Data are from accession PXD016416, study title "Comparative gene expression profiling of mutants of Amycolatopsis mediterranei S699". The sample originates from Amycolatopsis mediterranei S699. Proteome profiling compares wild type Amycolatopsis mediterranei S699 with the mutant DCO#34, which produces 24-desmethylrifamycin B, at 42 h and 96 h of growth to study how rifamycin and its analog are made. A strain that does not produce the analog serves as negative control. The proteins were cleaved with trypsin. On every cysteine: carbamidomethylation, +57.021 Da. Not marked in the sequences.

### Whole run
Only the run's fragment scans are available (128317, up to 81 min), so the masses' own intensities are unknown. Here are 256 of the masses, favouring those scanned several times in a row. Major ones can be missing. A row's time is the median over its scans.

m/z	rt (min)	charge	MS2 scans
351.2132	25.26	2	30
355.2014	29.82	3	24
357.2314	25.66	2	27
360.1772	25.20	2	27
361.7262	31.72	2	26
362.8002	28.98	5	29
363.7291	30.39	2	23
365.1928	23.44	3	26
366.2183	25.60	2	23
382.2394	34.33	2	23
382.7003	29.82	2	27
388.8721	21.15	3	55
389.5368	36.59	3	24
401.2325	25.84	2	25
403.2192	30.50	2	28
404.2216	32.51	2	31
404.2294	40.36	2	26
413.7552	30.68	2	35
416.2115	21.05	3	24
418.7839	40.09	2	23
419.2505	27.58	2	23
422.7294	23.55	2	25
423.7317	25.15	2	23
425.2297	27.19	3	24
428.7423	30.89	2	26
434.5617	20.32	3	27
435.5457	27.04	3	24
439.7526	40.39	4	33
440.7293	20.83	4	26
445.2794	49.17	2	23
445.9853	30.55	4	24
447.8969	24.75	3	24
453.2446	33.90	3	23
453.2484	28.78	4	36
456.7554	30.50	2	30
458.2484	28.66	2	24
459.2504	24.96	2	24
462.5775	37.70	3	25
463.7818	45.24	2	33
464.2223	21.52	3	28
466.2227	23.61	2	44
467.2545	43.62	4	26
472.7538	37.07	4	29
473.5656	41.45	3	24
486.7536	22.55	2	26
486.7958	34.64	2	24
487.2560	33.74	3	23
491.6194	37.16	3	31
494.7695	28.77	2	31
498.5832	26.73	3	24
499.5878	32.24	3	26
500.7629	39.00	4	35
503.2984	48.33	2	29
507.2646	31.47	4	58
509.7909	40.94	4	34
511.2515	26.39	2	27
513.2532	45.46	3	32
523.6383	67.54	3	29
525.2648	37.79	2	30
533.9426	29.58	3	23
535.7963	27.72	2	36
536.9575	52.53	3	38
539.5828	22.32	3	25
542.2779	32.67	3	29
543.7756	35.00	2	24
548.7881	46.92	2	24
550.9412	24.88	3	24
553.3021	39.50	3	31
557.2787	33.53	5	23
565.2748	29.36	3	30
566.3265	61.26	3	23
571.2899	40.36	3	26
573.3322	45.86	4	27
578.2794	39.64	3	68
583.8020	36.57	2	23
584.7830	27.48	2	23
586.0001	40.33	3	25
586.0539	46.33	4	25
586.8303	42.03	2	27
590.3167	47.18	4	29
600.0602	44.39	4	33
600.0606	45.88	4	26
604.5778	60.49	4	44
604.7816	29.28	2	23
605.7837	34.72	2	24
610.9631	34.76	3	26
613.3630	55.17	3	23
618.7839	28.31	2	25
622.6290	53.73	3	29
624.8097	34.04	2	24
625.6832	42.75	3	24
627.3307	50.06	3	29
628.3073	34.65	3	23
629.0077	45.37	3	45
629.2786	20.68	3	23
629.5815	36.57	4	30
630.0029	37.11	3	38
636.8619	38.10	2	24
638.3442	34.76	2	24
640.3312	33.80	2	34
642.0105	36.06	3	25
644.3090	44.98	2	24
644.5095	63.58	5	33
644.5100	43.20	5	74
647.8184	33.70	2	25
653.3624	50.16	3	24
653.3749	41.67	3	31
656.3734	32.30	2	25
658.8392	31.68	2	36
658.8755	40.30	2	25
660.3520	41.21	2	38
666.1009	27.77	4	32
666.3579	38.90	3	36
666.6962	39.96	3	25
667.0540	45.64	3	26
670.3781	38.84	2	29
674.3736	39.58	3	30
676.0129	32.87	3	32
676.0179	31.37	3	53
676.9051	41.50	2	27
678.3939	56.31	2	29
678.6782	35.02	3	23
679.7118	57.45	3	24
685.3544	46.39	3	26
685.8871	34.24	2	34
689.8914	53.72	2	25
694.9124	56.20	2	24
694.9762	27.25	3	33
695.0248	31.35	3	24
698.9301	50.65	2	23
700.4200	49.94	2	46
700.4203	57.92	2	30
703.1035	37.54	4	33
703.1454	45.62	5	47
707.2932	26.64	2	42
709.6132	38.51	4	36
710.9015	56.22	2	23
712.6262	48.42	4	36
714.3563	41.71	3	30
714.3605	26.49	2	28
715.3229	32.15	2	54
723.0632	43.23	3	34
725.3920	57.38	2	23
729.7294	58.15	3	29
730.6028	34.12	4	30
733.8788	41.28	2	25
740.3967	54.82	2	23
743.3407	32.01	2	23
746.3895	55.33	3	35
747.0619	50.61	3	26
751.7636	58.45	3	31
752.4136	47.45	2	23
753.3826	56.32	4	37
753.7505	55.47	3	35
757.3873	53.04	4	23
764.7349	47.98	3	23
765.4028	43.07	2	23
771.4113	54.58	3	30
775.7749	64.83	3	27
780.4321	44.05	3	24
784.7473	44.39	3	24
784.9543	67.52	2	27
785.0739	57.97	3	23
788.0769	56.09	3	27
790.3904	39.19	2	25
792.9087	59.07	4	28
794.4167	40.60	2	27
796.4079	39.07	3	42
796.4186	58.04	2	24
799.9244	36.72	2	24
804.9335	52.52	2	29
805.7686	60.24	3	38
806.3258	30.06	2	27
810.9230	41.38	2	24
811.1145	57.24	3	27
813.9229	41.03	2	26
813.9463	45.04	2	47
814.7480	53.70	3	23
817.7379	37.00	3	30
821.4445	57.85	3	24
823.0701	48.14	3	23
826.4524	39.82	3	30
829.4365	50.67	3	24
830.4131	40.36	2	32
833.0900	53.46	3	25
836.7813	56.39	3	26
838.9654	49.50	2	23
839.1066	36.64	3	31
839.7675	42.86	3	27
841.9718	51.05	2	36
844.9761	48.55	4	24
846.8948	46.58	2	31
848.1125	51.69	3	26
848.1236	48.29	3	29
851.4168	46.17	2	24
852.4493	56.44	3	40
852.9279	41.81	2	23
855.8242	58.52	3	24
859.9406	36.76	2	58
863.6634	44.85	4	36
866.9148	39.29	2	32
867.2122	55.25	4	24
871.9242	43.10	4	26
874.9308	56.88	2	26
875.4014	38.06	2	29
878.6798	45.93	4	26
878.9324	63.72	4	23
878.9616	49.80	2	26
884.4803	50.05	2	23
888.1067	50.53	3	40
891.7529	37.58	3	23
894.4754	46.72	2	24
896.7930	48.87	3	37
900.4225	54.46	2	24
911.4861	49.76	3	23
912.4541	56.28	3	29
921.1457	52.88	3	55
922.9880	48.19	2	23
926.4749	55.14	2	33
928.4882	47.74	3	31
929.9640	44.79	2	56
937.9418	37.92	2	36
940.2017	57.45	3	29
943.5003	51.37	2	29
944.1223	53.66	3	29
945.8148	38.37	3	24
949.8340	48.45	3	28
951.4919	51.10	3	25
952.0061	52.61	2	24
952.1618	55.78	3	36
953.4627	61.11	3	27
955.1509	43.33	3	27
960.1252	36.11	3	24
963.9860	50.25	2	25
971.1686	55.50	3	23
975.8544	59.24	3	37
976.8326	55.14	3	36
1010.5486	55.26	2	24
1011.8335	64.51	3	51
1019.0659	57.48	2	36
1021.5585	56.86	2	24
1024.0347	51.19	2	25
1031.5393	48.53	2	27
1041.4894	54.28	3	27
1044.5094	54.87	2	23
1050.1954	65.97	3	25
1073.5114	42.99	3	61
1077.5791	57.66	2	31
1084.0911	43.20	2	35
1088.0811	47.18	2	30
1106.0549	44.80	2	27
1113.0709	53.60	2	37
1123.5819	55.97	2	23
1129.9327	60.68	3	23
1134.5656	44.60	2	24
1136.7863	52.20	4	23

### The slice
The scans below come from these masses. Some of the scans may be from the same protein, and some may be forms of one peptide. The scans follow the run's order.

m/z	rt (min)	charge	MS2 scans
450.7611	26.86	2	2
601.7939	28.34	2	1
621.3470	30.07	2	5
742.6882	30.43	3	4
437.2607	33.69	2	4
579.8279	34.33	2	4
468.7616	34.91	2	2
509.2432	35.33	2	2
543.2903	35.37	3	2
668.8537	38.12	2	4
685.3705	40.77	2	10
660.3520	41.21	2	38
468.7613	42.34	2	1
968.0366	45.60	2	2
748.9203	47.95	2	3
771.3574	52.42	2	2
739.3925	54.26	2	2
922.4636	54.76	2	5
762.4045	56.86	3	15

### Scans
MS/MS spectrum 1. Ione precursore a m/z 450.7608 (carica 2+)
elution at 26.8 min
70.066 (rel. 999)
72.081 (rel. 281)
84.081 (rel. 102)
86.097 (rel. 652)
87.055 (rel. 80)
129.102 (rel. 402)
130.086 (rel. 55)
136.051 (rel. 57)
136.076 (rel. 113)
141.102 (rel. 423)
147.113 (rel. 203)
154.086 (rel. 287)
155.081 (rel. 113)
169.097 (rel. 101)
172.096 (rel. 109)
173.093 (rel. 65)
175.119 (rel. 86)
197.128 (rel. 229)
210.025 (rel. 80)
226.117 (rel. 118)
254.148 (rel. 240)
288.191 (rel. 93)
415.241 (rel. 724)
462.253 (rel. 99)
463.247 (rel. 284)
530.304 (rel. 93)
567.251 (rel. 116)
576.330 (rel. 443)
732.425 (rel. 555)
Peptide: APGVLTGSAK
Estimated probability: 0.99
Protein: 6-deoxyerythronolide-B synthase (RAM_03175, A0A9R0NRA2)
Ions assigned: imm P (70.066), imm V (72.081), imm K-NH3 (84.081), imm L/I (86.097), y1-H2O (129.102), y1-NH3 (130.086), a2 (141.102), y1 (147.113), internal-PG (155.081), b2 (169.097), b3 (226.117), internal-PGV (254.148), y9 2+ (415.241), y5 (463.247), y6 (576.330), y8 (732.425)

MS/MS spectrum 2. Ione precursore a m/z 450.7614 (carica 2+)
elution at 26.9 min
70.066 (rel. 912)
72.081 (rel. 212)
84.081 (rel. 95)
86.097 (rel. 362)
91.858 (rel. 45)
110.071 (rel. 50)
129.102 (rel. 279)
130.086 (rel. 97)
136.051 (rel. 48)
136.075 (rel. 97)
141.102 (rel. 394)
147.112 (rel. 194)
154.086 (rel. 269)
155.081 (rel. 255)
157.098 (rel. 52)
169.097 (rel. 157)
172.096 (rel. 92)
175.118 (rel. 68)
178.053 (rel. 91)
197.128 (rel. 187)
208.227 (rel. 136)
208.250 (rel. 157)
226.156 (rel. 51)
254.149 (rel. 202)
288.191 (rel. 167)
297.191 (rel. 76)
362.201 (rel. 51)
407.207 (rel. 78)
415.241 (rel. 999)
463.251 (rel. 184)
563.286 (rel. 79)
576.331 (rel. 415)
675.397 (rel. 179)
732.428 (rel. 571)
The same precursor as scan 1 and at about the same time. Recurring here: scan 1's b2, y1, y5, y6, y8 and y9 2+.
Peptide: APGVLTGSAK
Estimated probability: 0.99
Protein: 6-deoxyerythronolide-B synthase (RAM_03175, A0A9R0NRA2)
Ions assigned: imm P (70.066), imm V (72.081), imm K-NH3 (84.081), imm L/I (86.097), y1-H2O (129.102), y1-NH3 (130.086), a2 (141.102), y1 (147.112), internal-PG (155.081), internal-GV (157.098), b2 (169.097), internal-PGV (254.149), y4 (362.201), y9 2+ (415.241), y5 (463.251), y6 (576.331), y7 (675.397), y8 (732.428)

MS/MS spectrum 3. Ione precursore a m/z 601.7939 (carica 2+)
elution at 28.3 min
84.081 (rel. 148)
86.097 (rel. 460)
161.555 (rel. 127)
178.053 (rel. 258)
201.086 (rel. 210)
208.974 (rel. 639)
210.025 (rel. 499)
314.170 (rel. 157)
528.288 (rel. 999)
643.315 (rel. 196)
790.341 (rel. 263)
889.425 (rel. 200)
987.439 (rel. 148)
Peptide: EALVM[+15.9949]DPQQR
Estimated probability: 0.99
Protein: 6-deoxyerythronolide-B synthase (RAM_03175, A0A9R0NRA2)
Ions assigned: imm L/I (86.097), b2 (201.086), b3 (314.170), y4 (528.288), y5 (643.315), y7 (889.425)

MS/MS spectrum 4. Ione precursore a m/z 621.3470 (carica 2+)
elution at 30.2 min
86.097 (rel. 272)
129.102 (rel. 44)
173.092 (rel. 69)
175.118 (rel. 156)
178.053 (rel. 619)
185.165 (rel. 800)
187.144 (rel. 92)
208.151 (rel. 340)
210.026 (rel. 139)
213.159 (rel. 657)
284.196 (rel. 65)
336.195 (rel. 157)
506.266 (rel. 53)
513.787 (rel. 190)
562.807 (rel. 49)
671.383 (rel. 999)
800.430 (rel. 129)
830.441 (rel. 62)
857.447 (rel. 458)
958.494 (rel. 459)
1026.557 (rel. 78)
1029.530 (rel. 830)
Peptide: VLATGEPQTAVR
Estimated probability: 0.99
Protein: 6-deoxyerythronolide-B synthase (RAM_03175, A0A9R0NRA2)
Ions assigned: imm L/I (86.097), internal-AT (173.092), y1 (175.118), a2 (185.165), b2 (213.159), b3 (284.196), y6 2+ (336.195), y10-H2O 2+ (506.266), y11-H2O 2+ (562.807), y6 (671.383), y7 (800.430), y8 (857.447), y9 (958.494), y10 (1029.530)

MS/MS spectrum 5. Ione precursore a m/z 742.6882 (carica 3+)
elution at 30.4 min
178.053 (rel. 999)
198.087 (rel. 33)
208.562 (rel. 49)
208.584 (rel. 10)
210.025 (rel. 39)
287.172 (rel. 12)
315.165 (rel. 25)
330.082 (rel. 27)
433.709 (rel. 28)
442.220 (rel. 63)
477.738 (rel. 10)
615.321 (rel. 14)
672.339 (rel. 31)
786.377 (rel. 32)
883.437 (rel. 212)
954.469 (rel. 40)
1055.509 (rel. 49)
Peptide: GSAVNQDGASNGLTAPNGPSQQR
Estimated probability: 0.90
Protein: 6-deoxyerythronolide-B synthase (RAM_03175, A0A9R0NRA2)
Ions assigned: b3-H2O (198.087), b4 (315.165), y8-NH3 2+ (433.709), y8 2+ (442.220), y9 2+ (477.738), y5 (615.321), y6 (672.339), y7 (786.377), y8 (883.437), y9 (954.469), y10 (1055.509)

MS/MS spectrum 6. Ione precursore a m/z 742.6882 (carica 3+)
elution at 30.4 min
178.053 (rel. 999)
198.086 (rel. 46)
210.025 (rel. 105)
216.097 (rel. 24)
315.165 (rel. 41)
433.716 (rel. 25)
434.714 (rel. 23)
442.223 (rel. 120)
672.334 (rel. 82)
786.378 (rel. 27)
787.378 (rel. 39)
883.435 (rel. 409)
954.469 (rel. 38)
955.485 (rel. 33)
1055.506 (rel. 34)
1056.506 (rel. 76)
Same precursor as scan 5 and at about the same time. Recurring here: that scan's b4, y6, y7, y8, y8 2+, y9 and y10.
Peptide: GSAVNQDGASNGLTAPNGPSQQR
Estimated probability: 0.90
Protein: 6-deoxyerythronolide-B synthase (RAM_03175, A0A9R0NRA2)
Ions assigned: b3-H2O (198.086), b3 (216.097), b4 (315.165), y8-NH3 2+ (433.716), y8 2+ (442.223), y6 (672.334), y7 (786.378), y8 (883.435), y9 (954.469), y10 (1055.506)

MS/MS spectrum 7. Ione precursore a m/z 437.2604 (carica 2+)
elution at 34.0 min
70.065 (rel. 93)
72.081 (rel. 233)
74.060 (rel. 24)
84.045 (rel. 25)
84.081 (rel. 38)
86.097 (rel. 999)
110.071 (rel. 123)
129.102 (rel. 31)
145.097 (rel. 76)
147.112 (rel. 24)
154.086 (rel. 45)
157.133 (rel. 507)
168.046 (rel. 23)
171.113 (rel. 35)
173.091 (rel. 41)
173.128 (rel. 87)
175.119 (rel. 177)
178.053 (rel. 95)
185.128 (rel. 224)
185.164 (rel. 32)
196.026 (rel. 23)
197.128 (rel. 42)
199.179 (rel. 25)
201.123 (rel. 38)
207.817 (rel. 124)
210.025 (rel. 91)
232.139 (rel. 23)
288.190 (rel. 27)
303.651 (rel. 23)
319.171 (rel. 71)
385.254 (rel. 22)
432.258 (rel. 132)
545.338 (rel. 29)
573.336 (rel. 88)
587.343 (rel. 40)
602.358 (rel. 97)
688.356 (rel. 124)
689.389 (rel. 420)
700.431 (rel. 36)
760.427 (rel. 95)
Peptide: LASGLLSGR
Estimated probability: 0.99
Protein: 6-deoxyerythronolide-B synthase (RAM_03175, A0A9R0NRA2)
Ions assigned: imm L/I (86.097), a2 (157.133), internal-GL (171.113), internal-LS-CO (173.128), y1 (175.119), b2 (185.128), internal-LS (201.123), y2 (232.139), y3 (319.171), y4 (432.258), y5 (545.338), y6 (602.358), y7 (689.389), y8 (760.427)

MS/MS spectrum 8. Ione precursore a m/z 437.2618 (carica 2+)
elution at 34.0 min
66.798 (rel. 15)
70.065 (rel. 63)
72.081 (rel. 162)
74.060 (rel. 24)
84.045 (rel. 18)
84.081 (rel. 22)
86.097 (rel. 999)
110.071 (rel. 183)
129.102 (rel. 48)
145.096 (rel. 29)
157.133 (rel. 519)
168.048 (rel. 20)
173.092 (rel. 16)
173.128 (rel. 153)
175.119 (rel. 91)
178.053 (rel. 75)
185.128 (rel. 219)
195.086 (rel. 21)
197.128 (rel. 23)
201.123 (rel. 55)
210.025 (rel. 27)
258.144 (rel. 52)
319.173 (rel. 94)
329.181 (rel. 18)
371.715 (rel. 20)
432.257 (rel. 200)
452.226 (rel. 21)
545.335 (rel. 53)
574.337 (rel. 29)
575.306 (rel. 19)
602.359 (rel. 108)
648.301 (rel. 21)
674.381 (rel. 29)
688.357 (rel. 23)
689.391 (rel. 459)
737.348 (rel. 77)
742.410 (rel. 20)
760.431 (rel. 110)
Same precursor as scan 7 and at about the same time. Shared peaks include scan 7's b2, y1, y3, y4, y5, y6, y7 and y8.
Peptide: LASGLLSGR
Estimated probability: 0.99
Protein: 6-deoxyerythronolide-B synthase (RAM_03175, A0A9R0NRA2)
Ions assigned: imm L/I (86.097), a2 (157.133), internal-LS-CO (173.128), y1 (175.119), b2 (185.128), internal-LS (201.123), internal-SGL (258.144), y3 (319.173), b4 (329.181), y8-H2O 2+ (371.715), y4 (432.257), y5 (545.335), y6 (602.359), y7 (689.391), y8-H2O (742.410), y8 (760.431)

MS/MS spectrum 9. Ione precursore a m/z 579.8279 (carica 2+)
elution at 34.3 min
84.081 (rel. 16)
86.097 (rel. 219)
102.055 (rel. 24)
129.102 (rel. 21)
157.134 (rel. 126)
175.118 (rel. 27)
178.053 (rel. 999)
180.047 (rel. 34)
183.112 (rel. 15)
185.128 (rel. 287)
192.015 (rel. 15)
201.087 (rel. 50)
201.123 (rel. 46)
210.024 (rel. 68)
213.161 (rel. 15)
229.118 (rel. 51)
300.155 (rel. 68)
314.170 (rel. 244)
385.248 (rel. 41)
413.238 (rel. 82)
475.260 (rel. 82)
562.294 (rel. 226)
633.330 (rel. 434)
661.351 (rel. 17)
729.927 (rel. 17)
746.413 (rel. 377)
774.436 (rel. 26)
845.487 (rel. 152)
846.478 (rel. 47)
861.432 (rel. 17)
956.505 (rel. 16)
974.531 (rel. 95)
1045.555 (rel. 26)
Peptide: LAEVLASGGVSR
Estimated probability: 0.99
Protein: 6-deoxyerythronolide-B synthase (RAM_03175, A0A9R0NRA2)
Ions assigned: imm L/I (86.097), imm E (102.055), a2 (157.134), y1 (175.118), b2 (185.128), internal-AE (201.087), internal-EV-CO (201.123), internal-VL (213.161), internal-EV (229.118), internal-AEV (300.155), b3 (314.170), b4 (413.238), y5 (475.260), y6 (562.294), y7 (633.330), y8 (746.413), y9 (845.487), y10-H2O (956.505), y10 (974.531), y11 (1045.555)

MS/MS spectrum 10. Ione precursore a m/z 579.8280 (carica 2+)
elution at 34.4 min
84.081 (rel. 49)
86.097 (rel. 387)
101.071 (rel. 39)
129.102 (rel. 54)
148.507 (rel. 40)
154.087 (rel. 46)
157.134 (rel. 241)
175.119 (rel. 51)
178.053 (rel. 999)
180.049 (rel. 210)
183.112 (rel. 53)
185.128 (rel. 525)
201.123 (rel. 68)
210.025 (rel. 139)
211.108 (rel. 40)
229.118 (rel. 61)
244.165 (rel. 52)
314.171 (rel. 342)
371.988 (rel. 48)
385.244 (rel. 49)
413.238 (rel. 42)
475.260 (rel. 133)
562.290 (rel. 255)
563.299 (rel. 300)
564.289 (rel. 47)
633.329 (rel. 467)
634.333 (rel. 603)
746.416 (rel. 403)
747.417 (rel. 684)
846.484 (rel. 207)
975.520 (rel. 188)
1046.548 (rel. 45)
The same precursor as scan 9 and at about the same time. The peaks in common include that scan's b2, b3, b4, y1, y5, y6, y7 and y8.
Peptide: LAEVLASGGVSR
Estimated probability: 0.99
Protein: 6-deoxyerythronolide-B synthase (RAM_03175, A0A9R0NRA2)
Ions assigned: imm L/I (86.097), a2 (157.134), y1 (175.119), b2 (185.128), internal-EV-CO (201.123), internal-EV-H2O (211.108), internal-EV (229.118), b3 (314.171), a4 (385.244), b4 (413.238), y5 (475.260), y6 (562.290), y7 (633.329), y8 (746.416)

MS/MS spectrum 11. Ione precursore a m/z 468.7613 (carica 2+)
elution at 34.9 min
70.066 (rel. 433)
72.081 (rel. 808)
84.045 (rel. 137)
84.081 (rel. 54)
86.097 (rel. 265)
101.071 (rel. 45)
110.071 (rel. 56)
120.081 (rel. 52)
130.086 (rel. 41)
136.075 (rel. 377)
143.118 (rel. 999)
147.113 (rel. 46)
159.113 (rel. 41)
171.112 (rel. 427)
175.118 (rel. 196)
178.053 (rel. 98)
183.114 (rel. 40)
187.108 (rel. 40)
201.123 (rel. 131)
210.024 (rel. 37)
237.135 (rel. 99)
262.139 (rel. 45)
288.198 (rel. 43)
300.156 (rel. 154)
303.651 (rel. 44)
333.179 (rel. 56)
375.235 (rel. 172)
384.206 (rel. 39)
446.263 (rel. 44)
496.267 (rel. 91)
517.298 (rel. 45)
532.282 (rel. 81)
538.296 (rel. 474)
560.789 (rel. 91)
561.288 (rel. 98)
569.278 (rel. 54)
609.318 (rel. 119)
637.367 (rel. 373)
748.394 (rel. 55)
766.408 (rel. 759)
Peptide: AVEVYSLR
Estimated probability: 0.99
Protein: 6-deoxyerythronolide-B synthase (RAM_03175, A0A9R0NRA2)
Ions assigned: imm V (72.081), imm E-H2O (84.045), imm L/I (86.097), imm Y (136.075), a2 (143.118), b2 (171.112), y1 (175.118), internal-SL-H2O (183.114), internal-SL (201.123), y2 (288.198), b3 (300.156), y3 (375.235), y4 (538.296), y5 (637.367), y6-H2O (748.394), y6 (766.408)
Looks chimeric with: VHFGQPGYAIADK [z=3] - y1 (147.113), b2 (237.135), y2 (262.139), y3 (333.179), y4 (446.263), y5 (517.298), b5 (569.278)

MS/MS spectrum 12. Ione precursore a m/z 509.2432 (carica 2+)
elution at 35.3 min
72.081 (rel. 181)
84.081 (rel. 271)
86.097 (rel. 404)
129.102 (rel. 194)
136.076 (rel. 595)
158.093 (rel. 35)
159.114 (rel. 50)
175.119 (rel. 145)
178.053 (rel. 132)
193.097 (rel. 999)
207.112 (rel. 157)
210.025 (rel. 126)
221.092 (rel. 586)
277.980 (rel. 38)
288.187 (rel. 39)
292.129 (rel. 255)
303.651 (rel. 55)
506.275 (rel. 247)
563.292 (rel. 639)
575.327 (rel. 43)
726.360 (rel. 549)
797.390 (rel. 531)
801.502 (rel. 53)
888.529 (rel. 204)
Peptide: GYAYGPSFR
Estimated probability: 0.99
Protein: 6-deoxyerythronolide-B synthase (RAM_03175, A0A9R0NRA2)
Ions assigned: imm Y (136.076), y1-NH3 (158.093), y1 (175.119), a2 (193.097), b2 (221.092), b3 (292.129), y4 (506.275), y5 (563.292), y6 (726.360), y7 (797.390)

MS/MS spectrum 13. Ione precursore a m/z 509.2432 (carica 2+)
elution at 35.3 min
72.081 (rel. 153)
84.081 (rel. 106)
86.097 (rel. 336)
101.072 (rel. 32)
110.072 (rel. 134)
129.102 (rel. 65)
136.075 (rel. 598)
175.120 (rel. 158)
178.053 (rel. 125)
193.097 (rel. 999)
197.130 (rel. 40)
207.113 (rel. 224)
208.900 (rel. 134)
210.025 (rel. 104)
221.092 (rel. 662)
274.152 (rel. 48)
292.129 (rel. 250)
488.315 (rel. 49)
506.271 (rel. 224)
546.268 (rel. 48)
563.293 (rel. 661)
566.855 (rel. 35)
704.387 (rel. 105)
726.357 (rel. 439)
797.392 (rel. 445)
The same precursor as scan 12 and at about the same time. Recurring here: scan 12's b2, b3, y1, y4, y5, y6 and y7.
Peptide: GYAYGPSFR
Estimated probability: 0.99
Protein: 6-deoxyerythronolide-B synthase (RAM_03175, A0A9R0NRA2)
Ions assigned: imm Y (136.075), y1 (175.120), a2 (193.097), b2 (221.092), b3 (292.129), y4 (506.271), y5-NH3 (546.268), y5 (563.293), y6 (726.357), y7 (797.392)

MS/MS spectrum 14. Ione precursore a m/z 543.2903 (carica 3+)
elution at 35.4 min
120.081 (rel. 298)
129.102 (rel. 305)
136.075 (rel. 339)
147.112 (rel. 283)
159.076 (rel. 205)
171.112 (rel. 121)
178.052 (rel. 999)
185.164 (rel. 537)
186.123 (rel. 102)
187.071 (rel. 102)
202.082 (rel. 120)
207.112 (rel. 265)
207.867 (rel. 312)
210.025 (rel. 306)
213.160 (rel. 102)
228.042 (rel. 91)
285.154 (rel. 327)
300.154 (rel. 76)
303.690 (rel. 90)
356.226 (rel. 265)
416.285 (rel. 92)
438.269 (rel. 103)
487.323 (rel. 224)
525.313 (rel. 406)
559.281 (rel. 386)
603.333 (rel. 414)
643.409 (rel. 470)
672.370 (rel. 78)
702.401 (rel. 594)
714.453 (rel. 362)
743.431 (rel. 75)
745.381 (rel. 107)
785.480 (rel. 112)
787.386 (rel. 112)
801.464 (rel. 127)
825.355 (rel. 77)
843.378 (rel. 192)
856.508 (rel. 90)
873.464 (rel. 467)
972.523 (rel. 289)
Peptide: SNFGHTQAAAGVAGVIK
Estimated probability: 0.99
Protein: 6-deoxyerythronolide-B synthase (RAM_03175, A0A9R0NRA2)
Ions assigned: imm F (120.081), y1-H2O (129.102), y1 (147.112), b2 (202.082), internal-GVAG (285.154), y4 (416.285), y5 (487.323), y13-NH3 2+ (603.333), y7 (643.409), y8 (714.453), y9 (785.480), b8-H2O (825.355), b8 (843.378), y10 (856.508)

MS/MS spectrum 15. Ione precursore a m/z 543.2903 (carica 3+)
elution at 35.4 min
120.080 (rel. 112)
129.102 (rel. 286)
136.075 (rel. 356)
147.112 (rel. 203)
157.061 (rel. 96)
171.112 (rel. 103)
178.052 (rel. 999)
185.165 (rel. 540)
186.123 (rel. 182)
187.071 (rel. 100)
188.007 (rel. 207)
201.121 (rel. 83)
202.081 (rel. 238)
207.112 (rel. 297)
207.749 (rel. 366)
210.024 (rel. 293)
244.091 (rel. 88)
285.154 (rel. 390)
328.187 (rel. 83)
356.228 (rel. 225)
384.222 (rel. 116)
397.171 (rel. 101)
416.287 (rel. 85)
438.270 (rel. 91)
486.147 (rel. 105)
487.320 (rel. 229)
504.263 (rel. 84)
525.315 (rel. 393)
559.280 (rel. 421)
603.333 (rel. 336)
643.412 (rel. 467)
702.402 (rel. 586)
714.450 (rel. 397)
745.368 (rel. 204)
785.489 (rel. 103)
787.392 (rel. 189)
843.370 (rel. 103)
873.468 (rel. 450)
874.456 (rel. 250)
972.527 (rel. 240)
Same precursor as scan 14 and at about the same time. Recurring here: that scan's b2, b8, y1, y4, y5, y7, y8 and y9.
Peptide: SNFGHTQAAAGVAGVIK
Estimated probability: 0.90
Protein: 6-deoxyerythronolide-B synthase (RAM_03175, A0A9R0NRA2)
Ions assigned: imm F (120.080), y1-H2O (129.102), y1 (147.112), b2 (202.081), y4 (416.287), y5 (487.320), y13-NH3 2+ (603.333), y7 (643.412), y8 (714.450), y9 (785.489), b8 (843.370)
Looks chimeric with: LGNVVVEVEK [z=2] - b2 (171.112), b3 (285.154), b4 (384.222), y4 (504.263), y6 (702.402), y9 (972.527)

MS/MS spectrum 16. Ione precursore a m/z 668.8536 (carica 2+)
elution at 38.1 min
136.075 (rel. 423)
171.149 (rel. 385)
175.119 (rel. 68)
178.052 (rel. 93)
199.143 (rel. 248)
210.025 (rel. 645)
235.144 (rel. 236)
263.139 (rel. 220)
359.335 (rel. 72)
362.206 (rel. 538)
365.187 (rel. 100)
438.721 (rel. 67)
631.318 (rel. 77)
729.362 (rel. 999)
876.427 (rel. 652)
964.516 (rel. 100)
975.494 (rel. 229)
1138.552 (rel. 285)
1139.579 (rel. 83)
Peptide: VVYVFPGQGSQR
Estimated probability: 0.90
Protein: 6-deoxyerythronolide-B synthase (RAM_03175, A0A9R0NRA2)
Ions assigned: imm Y (136.075), a2 (171.149), y1 (175.119), b2 (199.143), internal-VY-CO (235.144), internal-VY (263.139), b3 (362.206), y7 2+ (365.187), y8 2+ (438.721), y7 (729.362), y8 (876.427), y9 (975.494), y10 (1138.552)

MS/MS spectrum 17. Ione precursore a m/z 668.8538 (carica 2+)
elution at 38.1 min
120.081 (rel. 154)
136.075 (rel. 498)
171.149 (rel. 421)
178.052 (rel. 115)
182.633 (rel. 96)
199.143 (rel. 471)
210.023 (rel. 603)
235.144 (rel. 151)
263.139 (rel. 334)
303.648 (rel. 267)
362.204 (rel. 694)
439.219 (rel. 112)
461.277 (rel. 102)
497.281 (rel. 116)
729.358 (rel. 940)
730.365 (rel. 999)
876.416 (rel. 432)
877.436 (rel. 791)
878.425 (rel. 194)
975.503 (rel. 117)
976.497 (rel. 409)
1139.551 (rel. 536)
Same precursor as scan 16 and at about the same time. Recurring here: that scan's b2, b3, y7, y8 and y9.
Peptide: VVYVFPGQGSQR
Estimated probability: 0.90
Protein: 6-deoxyerythronolide-B synthase (RAM_03175, A0A9R0NRA2)
Ions assigned: imm F (120.081), imm Y (136.075), a2 (171.149), b2 (199.143), internal-VY-CO (235.144), internal-VY (263.139), b3 (362.204), b4 (461.277), y7 (729.358), y8 (876.416), y9 (975.503)

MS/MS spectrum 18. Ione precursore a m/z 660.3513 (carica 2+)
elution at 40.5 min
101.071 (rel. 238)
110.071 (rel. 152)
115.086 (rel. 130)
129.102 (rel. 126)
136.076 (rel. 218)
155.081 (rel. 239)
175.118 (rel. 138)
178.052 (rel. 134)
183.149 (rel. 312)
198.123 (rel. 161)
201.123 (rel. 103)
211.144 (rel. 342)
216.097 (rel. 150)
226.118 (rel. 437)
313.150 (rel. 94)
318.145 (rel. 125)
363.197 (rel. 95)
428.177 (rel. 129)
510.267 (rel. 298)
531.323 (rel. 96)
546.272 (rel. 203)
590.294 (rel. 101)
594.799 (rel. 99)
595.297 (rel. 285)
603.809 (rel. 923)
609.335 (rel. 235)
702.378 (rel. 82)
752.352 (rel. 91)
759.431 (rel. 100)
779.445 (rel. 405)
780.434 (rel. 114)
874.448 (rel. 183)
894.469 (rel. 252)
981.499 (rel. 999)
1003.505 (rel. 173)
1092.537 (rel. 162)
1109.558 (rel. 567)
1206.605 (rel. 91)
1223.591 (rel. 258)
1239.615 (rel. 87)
Peptide: LPQSDGLVFTSR
Estimated probability: 0.99
Protein: 6-deoxyerythronolide-B synthase (RAM_03175, A0A9R0NRA2)
Ions assigned: imm Q (101.071), y1 (175.118), a2 (183.149), internal-PQ-CO (198.123), b2 (211.144), internal-QS (216.097), internal-PQ (226.118), internal-PQS (313.150), y3 (363.197), internal-PQSD (428.177), y4 (510.267), y10-H2O 2+ (546.272), y11-H2O 2+ (594.799), y11-NH3 2+ (595.297), y11 2+ (603.809), y5 (609.335), y7 (779.445), y8 (894.469), y9 (981.499), y10-NH3 (1092.537), y10 (1109.558), y11 (1206.605)

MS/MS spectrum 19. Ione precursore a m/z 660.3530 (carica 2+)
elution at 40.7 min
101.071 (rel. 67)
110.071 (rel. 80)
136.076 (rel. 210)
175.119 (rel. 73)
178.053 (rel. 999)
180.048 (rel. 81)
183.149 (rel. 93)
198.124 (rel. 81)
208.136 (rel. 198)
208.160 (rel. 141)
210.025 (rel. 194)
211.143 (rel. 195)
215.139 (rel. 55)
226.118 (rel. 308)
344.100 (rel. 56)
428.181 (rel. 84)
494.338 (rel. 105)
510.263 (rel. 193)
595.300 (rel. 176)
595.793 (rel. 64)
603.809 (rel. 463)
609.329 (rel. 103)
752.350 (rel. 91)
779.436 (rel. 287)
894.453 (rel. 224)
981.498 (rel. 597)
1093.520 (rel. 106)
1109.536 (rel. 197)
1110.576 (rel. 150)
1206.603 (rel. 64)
Same precursor as scan 18 and at about the same time. Recurring here: scan 18's y4, y5, y7, y8, y9, y10, y11 and y11 2+.
Peptide: LPQSDGLVFTSR
Estimated probability: 0.99
Protein: 6-deoxyerythronolide-B synthase (RAM_03175, A0A9R0NRA2)
Ions assigned: imm Q (101.071), y1 (175.119), a2 (183.149), internal-PQ-CO (198.124), b2 (211.143), internal-PQ (226.118), y4 (510.263), y11-NH3 2+ (595.300), y11 2+ (603.809), y5 (609.329), y7 (779.436), y8 (894.453), y9 (981.498), y10 (1109.536), y11 (1206.603)

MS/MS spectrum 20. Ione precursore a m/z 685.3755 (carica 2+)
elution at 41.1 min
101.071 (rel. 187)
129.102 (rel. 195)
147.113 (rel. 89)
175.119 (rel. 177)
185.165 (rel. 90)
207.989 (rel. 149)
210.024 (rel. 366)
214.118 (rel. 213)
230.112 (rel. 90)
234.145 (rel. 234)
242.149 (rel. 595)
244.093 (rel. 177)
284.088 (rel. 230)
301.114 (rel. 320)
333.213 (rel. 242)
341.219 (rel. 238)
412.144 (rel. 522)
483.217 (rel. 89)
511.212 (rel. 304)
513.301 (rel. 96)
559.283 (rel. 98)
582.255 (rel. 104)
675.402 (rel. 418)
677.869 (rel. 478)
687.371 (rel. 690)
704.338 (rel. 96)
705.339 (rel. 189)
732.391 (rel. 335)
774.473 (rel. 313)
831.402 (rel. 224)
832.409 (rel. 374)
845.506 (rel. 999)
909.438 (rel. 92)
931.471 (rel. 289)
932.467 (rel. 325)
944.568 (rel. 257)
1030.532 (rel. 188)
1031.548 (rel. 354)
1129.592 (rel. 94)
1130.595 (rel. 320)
Peptide: IQVVVGAPGETGSR
Estimated probability: 0.90
Protein: 6-deoxyerythronolide-B synthase (RAM_03175, A0A9R0NRA2)
Ions assigned: imm Q (101.071), y1 (175.119), b2 (242.149), b3 (341.219), y9 (831.402)

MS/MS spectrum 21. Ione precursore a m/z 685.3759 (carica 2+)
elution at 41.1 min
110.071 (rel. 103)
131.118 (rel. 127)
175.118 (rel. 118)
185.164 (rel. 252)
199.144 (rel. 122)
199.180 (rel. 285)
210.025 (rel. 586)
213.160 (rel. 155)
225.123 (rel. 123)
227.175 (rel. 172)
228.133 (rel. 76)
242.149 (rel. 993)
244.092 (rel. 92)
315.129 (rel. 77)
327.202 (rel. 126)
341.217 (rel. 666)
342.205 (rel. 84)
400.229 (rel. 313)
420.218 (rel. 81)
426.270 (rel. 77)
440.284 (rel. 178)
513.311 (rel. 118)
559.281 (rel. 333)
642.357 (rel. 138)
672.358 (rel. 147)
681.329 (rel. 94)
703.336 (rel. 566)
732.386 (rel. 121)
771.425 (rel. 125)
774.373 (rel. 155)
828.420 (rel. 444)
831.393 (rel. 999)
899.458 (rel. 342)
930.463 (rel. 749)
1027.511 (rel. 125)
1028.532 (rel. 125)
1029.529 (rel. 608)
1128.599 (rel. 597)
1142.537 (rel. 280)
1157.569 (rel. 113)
Same precursor as scan 20 and at about the same time. Shared peaks include scan 20's b2, b3, y1 and y9.
Peptide: IQVVVGAPGETGSR
Estimated probability: 0.99
Protein: 6-deoxyerythronolide-B synthase (RAM_03175, A0A9R0NRA2)
Ions assigned: y1 (175.118), internal-VV (199.144), b2-NH3 (225.123), internal-QV (228.133), b2 (242.149), internal-QVV (327.202), b3 (341.217), y4 (420.218), internal-QVVV (426.270), b4 (440.284), y7 (703.336), y8 (774.373), y9 (831.393), y10 (930.463), y11 (1029.529), y12 (1128.599)

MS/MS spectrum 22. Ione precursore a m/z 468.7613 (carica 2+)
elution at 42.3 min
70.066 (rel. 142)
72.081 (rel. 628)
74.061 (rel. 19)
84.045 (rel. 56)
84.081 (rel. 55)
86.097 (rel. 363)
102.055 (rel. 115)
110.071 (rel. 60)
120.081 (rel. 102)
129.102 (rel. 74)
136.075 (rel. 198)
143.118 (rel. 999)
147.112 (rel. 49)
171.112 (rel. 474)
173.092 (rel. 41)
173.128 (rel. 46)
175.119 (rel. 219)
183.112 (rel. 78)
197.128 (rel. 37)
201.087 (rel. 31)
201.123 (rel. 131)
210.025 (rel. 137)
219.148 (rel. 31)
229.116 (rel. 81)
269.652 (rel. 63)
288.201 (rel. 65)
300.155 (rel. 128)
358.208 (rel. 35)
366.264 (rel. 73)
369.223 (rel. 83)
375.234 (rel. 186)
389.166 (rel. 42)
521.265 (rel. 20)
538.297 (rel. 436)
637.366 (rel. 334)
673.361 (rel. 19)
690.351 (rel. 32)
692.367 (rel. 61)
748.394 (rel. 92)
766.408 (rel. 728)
Same precursor as scan 11, but 7 min later. The peaks in common include that scan's b2, b3, y1, y2, y3, y4, y5 and y6.
Peptide: AVEVYSLR
Estimated probability: 0.99
Protein: 6-deoxyerythronolide-B synthase (RAM_03175, A0A9R0NRA2)
Ions assigned: imm V (72.081), imm E-H2O (84.045), imm L/I (86.097), imm E (102.055), imm Y (136.075), a2 (143.118), b2 (171.112), internal-SL-CO (173.128), y1 (175.119), internal-SL-H2O (183.112), internal-SL (201.123), internal-VE (229.116), y4 2+ (269.652), y2 (288.201), b3 (300.155), y3-NH3 (358.208), y3 (375.234), y4-NH3 (521.265), y4 (538.297), y5 (637.366), y6-H2O (748.394), y6 (766.408)

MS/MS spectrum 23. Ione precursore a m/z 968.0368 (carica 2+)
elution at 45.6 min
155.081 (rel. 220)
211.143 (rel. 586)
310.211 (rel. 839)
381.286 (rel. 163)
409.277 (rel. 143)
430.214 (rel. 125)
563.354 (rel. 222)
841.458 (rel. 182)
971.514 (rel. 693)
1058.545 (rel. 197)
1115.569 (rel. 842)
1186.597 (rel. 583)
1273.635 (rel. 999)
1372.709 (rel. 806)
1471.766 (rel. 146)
Peptide: GPVPLVVSAGSPTSLAAQAGR
Estimated probability: 0.90
Protein: 6-deoxyerythronolide-B synthase (RAM_03175, A0A9R0NRA2)
Ions assigned: b2 (155.081), internal-PL (211.143), internal-VPL (310.211), internal-VPLV (409.277), b6 (563.354), y18 2+ (841.458), y10 (971.514), y11 (1058.545), y12 (1115.569), y13 (1186.597), y14 (1273.635), y15 (1372.709), y16 (1471.766)

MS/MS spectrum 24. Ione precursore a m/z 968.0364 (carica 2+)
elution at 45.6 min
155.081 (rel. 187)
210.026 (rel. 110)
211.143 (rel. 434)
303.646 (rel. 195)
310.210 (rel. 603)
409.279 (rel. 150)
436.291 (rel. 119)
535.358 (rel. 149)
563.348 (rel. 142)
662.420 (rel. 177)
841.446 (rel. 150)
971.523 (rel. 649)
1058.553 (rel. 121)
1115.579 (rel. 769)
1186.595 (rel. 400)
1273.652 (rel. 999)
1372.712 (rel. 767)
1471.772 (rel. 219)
The same precursor as scan 23 and at about the same time. Shared peaks include scan 23's b6, y10, y11, y12, y13, y14, y15 and y16.
Peptide: GPVPLVVSAGSPTSLAAQAGR
Estimated probability: 0.90
Protein: 6-deoxyerythronolide-B synthase (RAM_03175, A0A9R0NRA2)
Ions assigned: b2 (155.081), internal-PL (211.143), internal-VPL (310.210), internal-VPLV (409.279), a6 (535.358), b6 (563.348), b7 (662.420), y10 (971.523), y11 (1058.553), y12 (1115.579), y13 (1186.595), y14 (1273.652), y15 (1372.712), y16 (1471.772)

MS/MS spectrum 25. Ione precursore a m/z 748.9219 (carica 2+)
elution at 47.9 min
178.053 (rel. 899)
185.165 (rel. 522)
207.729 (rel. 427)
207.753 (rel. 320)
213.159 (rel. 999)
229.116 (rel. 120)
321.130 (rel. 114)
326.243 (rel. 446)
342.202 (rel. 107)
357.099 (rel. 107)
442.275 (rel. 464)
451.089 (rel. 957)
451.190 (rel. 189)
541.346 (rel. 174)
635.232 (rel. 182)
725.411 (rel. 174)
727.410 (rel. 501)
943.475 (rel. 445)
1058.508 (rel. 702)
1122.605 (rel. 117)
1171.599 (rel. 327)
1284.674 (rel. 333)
Peptide: IVLLDTDGEVPLGR
Estimated probability: 0.99
Protein: 6-deoxyerythronolide-B synthase (RAM_03175, A0A9R0NRA2)
Ions assigned: a2 (185.165), b2 (213.159), internal-LD (229.116), b3 (326.243), internal-LLD (342.202), y4 (442.275), y5 (541.346), y7 (727.410), y9 (943.475), y10 (1058.508), y11 (1171.599), y12 (1284.674)

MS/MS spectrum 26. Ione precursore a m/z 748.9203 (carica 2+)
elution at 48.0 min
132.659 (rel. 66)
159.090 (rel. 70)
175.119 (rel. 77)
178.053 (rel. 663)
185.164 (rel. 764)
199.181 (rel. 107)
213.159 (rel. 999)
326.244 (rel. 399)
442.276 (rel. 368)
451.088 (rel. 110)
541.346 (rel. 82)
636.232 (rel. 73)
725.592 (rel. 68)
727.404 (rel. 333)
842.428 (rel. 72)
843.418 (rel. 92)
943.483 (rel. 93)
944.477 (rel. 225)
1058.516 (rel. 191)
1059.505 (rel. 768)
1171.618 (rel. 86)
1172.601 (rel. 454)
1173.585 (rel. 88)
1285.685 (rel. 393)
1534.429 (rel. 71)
The same precursor as scan 25 and at about the same time. The peaks in common include scan 25's b2, b3, y4, y5, y7, y9 and y10.
Peptide: IVLLDTDGEVPLGR
Estimated probability: 0.99
Protein: 6-deoxyerythronolide-B synthase (RAM_03175, A0A9R0NRA2)
Ions assigned: y1 (175.119), a2 (185.164), b2 (213.159), b3 (326.244), y4 (442.276), y5 (541.346), y7 (727.404), y8 (842.428), y9 (943.483), y10 (1058.516)

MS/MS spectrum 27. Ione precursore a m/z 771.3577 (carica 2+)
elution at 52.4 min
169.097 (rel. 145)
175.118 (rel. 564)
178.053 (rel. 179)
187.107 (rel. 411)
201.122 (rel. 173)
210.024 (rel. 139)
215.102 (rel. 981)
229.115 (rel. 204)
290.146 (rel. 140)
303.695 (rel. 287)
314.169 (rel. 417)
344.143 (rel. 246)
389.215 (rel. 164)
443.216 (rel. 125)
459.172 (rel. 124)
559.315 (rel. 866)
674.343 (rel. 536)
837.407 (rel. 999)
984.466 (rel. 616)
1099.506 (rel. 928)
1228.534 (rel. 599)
Peptide: VDVEDFYDGLVDR
Estimated probability: 0.99
Protein: 6-deoxyerythronolide-B synthase (RAM_03175, A0A9R0NRA2)
Ions assigned: y1 (175.118), a2 (187.107), b2 (215.102), y2 (290.146), b3 (314.169), internal-DVE (344.143), y3 (389.215), b4 (443.216), internal-DVED (459.172), y5 (559.315), y6 (674.343), y7 (837.407), y8 (984.466), y9 (1099.506), y10 (1228.534)

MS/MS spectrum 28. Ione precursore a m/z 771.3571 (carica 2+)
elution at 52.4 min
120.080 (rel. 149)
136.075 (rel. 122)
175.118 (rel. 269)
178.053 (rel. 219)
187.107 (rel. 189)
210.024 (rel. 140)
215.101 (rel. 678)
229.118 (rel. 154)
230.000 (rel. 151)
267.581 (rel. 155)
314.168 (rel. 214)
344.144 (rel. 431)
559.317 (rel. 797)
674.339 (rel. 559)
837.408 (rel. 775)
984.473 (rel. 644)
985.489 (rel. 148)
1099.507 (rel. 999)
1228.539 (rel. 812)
Same precursor as scan 27 and at about the same time. Recurring here: that scan's b3, y1, y5, y6, y7, y8, y9 and y10.
Peptide: VDVEDFYDGLVDR
Estimated probability: 0.99
Protein: 6-deoxyerythronolide-B synthase (RAM_03175, A0A9R0NRA2)
Ions assigned: imm F (120.080), imm Y (136.075), y1 (175.118), a2 (187.107), b2 (215.101), internal-VE (229.118), b3 (314.168), internal-DVE (344.144), y5 (559.317), y6 (674.339), y7 (837.408), y8 (984.473), y9 (1099.507), y10 (1228.539)

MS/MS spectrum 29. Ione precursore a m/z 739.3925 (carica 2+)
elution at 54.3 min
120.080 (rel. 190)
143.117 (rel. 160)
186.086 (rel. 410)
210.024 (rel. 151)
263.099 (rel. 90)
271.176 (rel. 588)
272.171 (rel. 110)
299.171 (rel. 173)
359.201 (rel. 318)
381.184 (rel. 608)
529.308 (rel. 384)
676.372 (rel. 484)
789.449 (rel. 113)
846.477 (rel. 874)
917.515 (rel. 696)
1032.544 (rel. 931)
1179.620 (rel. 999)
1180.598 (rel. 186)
Peptide: GAGLFDAGLFGISPR
Estimated probability: 0.99
Protein: 6-deoxyerythronolide-B synthase (RAM_03175, A0A9R0NRA2)
Ions assigned: imm F (120.080), b3 (186.086), internal-FD (263.099), a4 (271.176), y2 (272.171), b4 (299.171), y3 (359.201), y5 (529.308), y6 (676.372), y7 (789.449), y8 (846.477), y9 (917.515), y10 (1032.544), y11 (1179.620)

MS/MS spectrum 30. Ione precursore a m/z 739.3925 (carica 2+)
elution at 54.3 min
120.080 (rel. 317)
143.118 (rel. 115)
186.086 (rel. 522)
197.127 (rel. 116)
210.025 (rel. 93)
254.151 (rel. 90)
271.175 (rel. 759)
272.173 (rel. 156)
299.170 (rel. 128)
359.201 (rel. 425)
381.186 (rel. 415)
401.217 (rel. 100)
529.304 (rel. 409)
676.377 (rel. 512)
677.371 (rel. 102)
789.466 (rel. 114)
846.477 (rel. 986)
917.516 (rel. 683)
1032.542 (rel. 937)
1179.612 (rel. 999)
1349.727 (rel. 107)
Same precursor as scan 29 and at about the same time. The peaks in common include scan 29's y3, y5, y6, y7, y8, y9, y10 and y11.
Peptide: GAGLFDAGLFGISPR
Estimated probability: 0.99
Protein: 6-deoxyerythronolide-B synthase (RAM_03175, A0A9R0NRA2)
Ions assigned: imm F (120.080), b3 (186.086), a4 (271.175), y2 (272.173), b4 (299.170), y3 (359.201), y5 (529.304), y6 (676.377), y7 (789.466), y8 (846.477), y9 (917.516), y10 (1032.542), y11 (1179.612), y13 (1349.727)

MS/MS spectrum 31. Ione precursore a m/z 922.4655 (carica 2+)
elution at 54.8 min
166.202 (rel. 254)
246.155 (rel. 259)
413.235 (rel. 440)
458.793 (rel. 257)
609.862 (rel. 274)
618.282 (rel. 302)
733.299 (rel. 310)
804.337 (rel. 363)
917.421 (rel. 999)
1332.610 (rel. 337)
Peptide: VLEAVQTWLADAADDAR
Estimated probability: 0.90
Protein: 6-deoxyerythronolide-B synthase (RAM_03175, A0A9R0NRA2)
Ions assigned: y2 (246.155), b4 (413.235), y6 (618.282), y7 (733.299), y8 (804.337), y9 (917.421), y12 (1332.610)

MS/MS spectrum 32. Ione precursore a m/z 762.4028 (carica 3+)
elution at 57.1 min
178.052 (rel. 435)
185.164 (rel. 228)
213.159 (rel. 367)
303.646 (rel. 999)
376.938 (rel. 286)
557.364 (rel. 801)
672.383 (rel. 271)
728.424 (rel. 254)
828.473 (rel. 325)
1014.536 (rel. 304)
Peptide: VLLETSWEALEDAGVDPLSLK
Estimated probability: 0.90
Protein: 6-deoxyerythronolide-B synthase (RAM_03175, A0A9R0NRA2)
Ions assigned: a2 (185.164), b2 (213.159), y5 (557.364), y6 (672.383), y8 (828.473), y10 (1014.536)

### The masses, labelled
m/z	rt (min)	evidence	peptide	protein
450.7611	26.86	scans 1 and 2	APGVLTGSAK	6-deoxyerythronolide-B synthase (A0A9R0NRA2)
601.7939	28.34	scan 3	EALVM[+15.9949]DPQQR	6-deoxyerythronolide-B synthase (A0A9R0NRA2)
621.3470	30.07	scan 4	VLATGEPQTAVR	6-deoxyerythronolide-B synthase (A0A9R0NRA2)
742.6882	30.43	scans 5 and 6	GSAVNQDGASNGLTAPNGPSQQR	6-deoxyerythronolide-B synthase (A0A9R0NRA2)
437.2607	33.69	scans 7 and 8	LASGLLSGR	6-deoxyerythronolide-B synthase (A0A9R0NRA2)
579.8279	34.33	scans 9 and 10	LAEVLASGGVSR	6-deoxyerythronolide-B synthase (A0A9R0NRA2)
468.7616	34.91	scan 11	AVEVYSLR	6-deoxyerythronolide-B synthase (A0A9R0NRA2)
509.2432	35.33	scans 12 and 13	GYAYGPSFR	6-deoxyerythronolide-B synthase (A0A9R0NRA2)
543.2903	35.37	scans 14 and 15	SNFGHTQAAAGVAGVIK	6-deoxyerythronolide-B synthase (A0A9R0NRA2)
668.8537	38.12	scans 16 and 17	VVYVFPGQGSQR	6-deoxyerythronolide-B synthase (A0A9R0NRA2)
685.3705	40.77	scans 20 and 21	IQVVVGAPGETGSR	6-deoxyerythronolide-B synthase (A0A9R0NRA2)
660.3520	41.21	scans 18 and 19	LPQSDGLVFTSR	6-deoxyerythronolide-B synthase (A0A9R0NRA2)
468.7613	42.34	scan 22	AVEVYSLR	6-deoxyerythronolide-B synthase (A0A9R0NRA2)
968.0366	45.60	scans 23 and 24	GPVPLVVSAGSPTSLAAQAGR	6-deoxyerythronolide-B synthase (A0A9R0NRA2)
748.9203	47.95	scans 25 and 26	IVLLDTDGEVPLGR	6-deoxyerythronolide-B synthase (A0A9R0NRA2)
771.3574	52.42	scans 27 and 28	VDVEDFYDGLVDR	6-deoxyerythronolide-B synthase (A0A9R0NRA2)
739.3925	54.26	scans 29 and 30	GAGLFDAGLFGISPR	6-deoxyerythronolide-B synthase (A0A9R0NRA2)
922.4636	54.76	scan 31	VLEAVQTWLADAADDAR	6-deoxyerythronolide-B synthase (A0A9R0NRA2)
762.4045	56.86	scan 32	VLLETSWEALEDAGVDPLSLK	6-deoxyerythronolide-B synthase (A0A9R0NRA2)

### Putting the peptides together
- Scans 1, 2, 3, 4, 5, 6, 7, 8, 9, 10, 11, 12, 13, 14, 15, 16, 17, 18, 19, 20, 21, 22, 23, 24, 25, 26, 27, 28, 29, 30, 31 and 32: 18 peptides of 6-deoxyerythronolide-B synthase (RAM_03175, A0A9R0NRA2). These scans cover residues 98-143, 292-314, 370-386, 467-499, 502-510, 540-549, 553-564, 927-938, 998-1019, 1058-1079, 1239-1255 and 1290-1315 of its 3413 residues.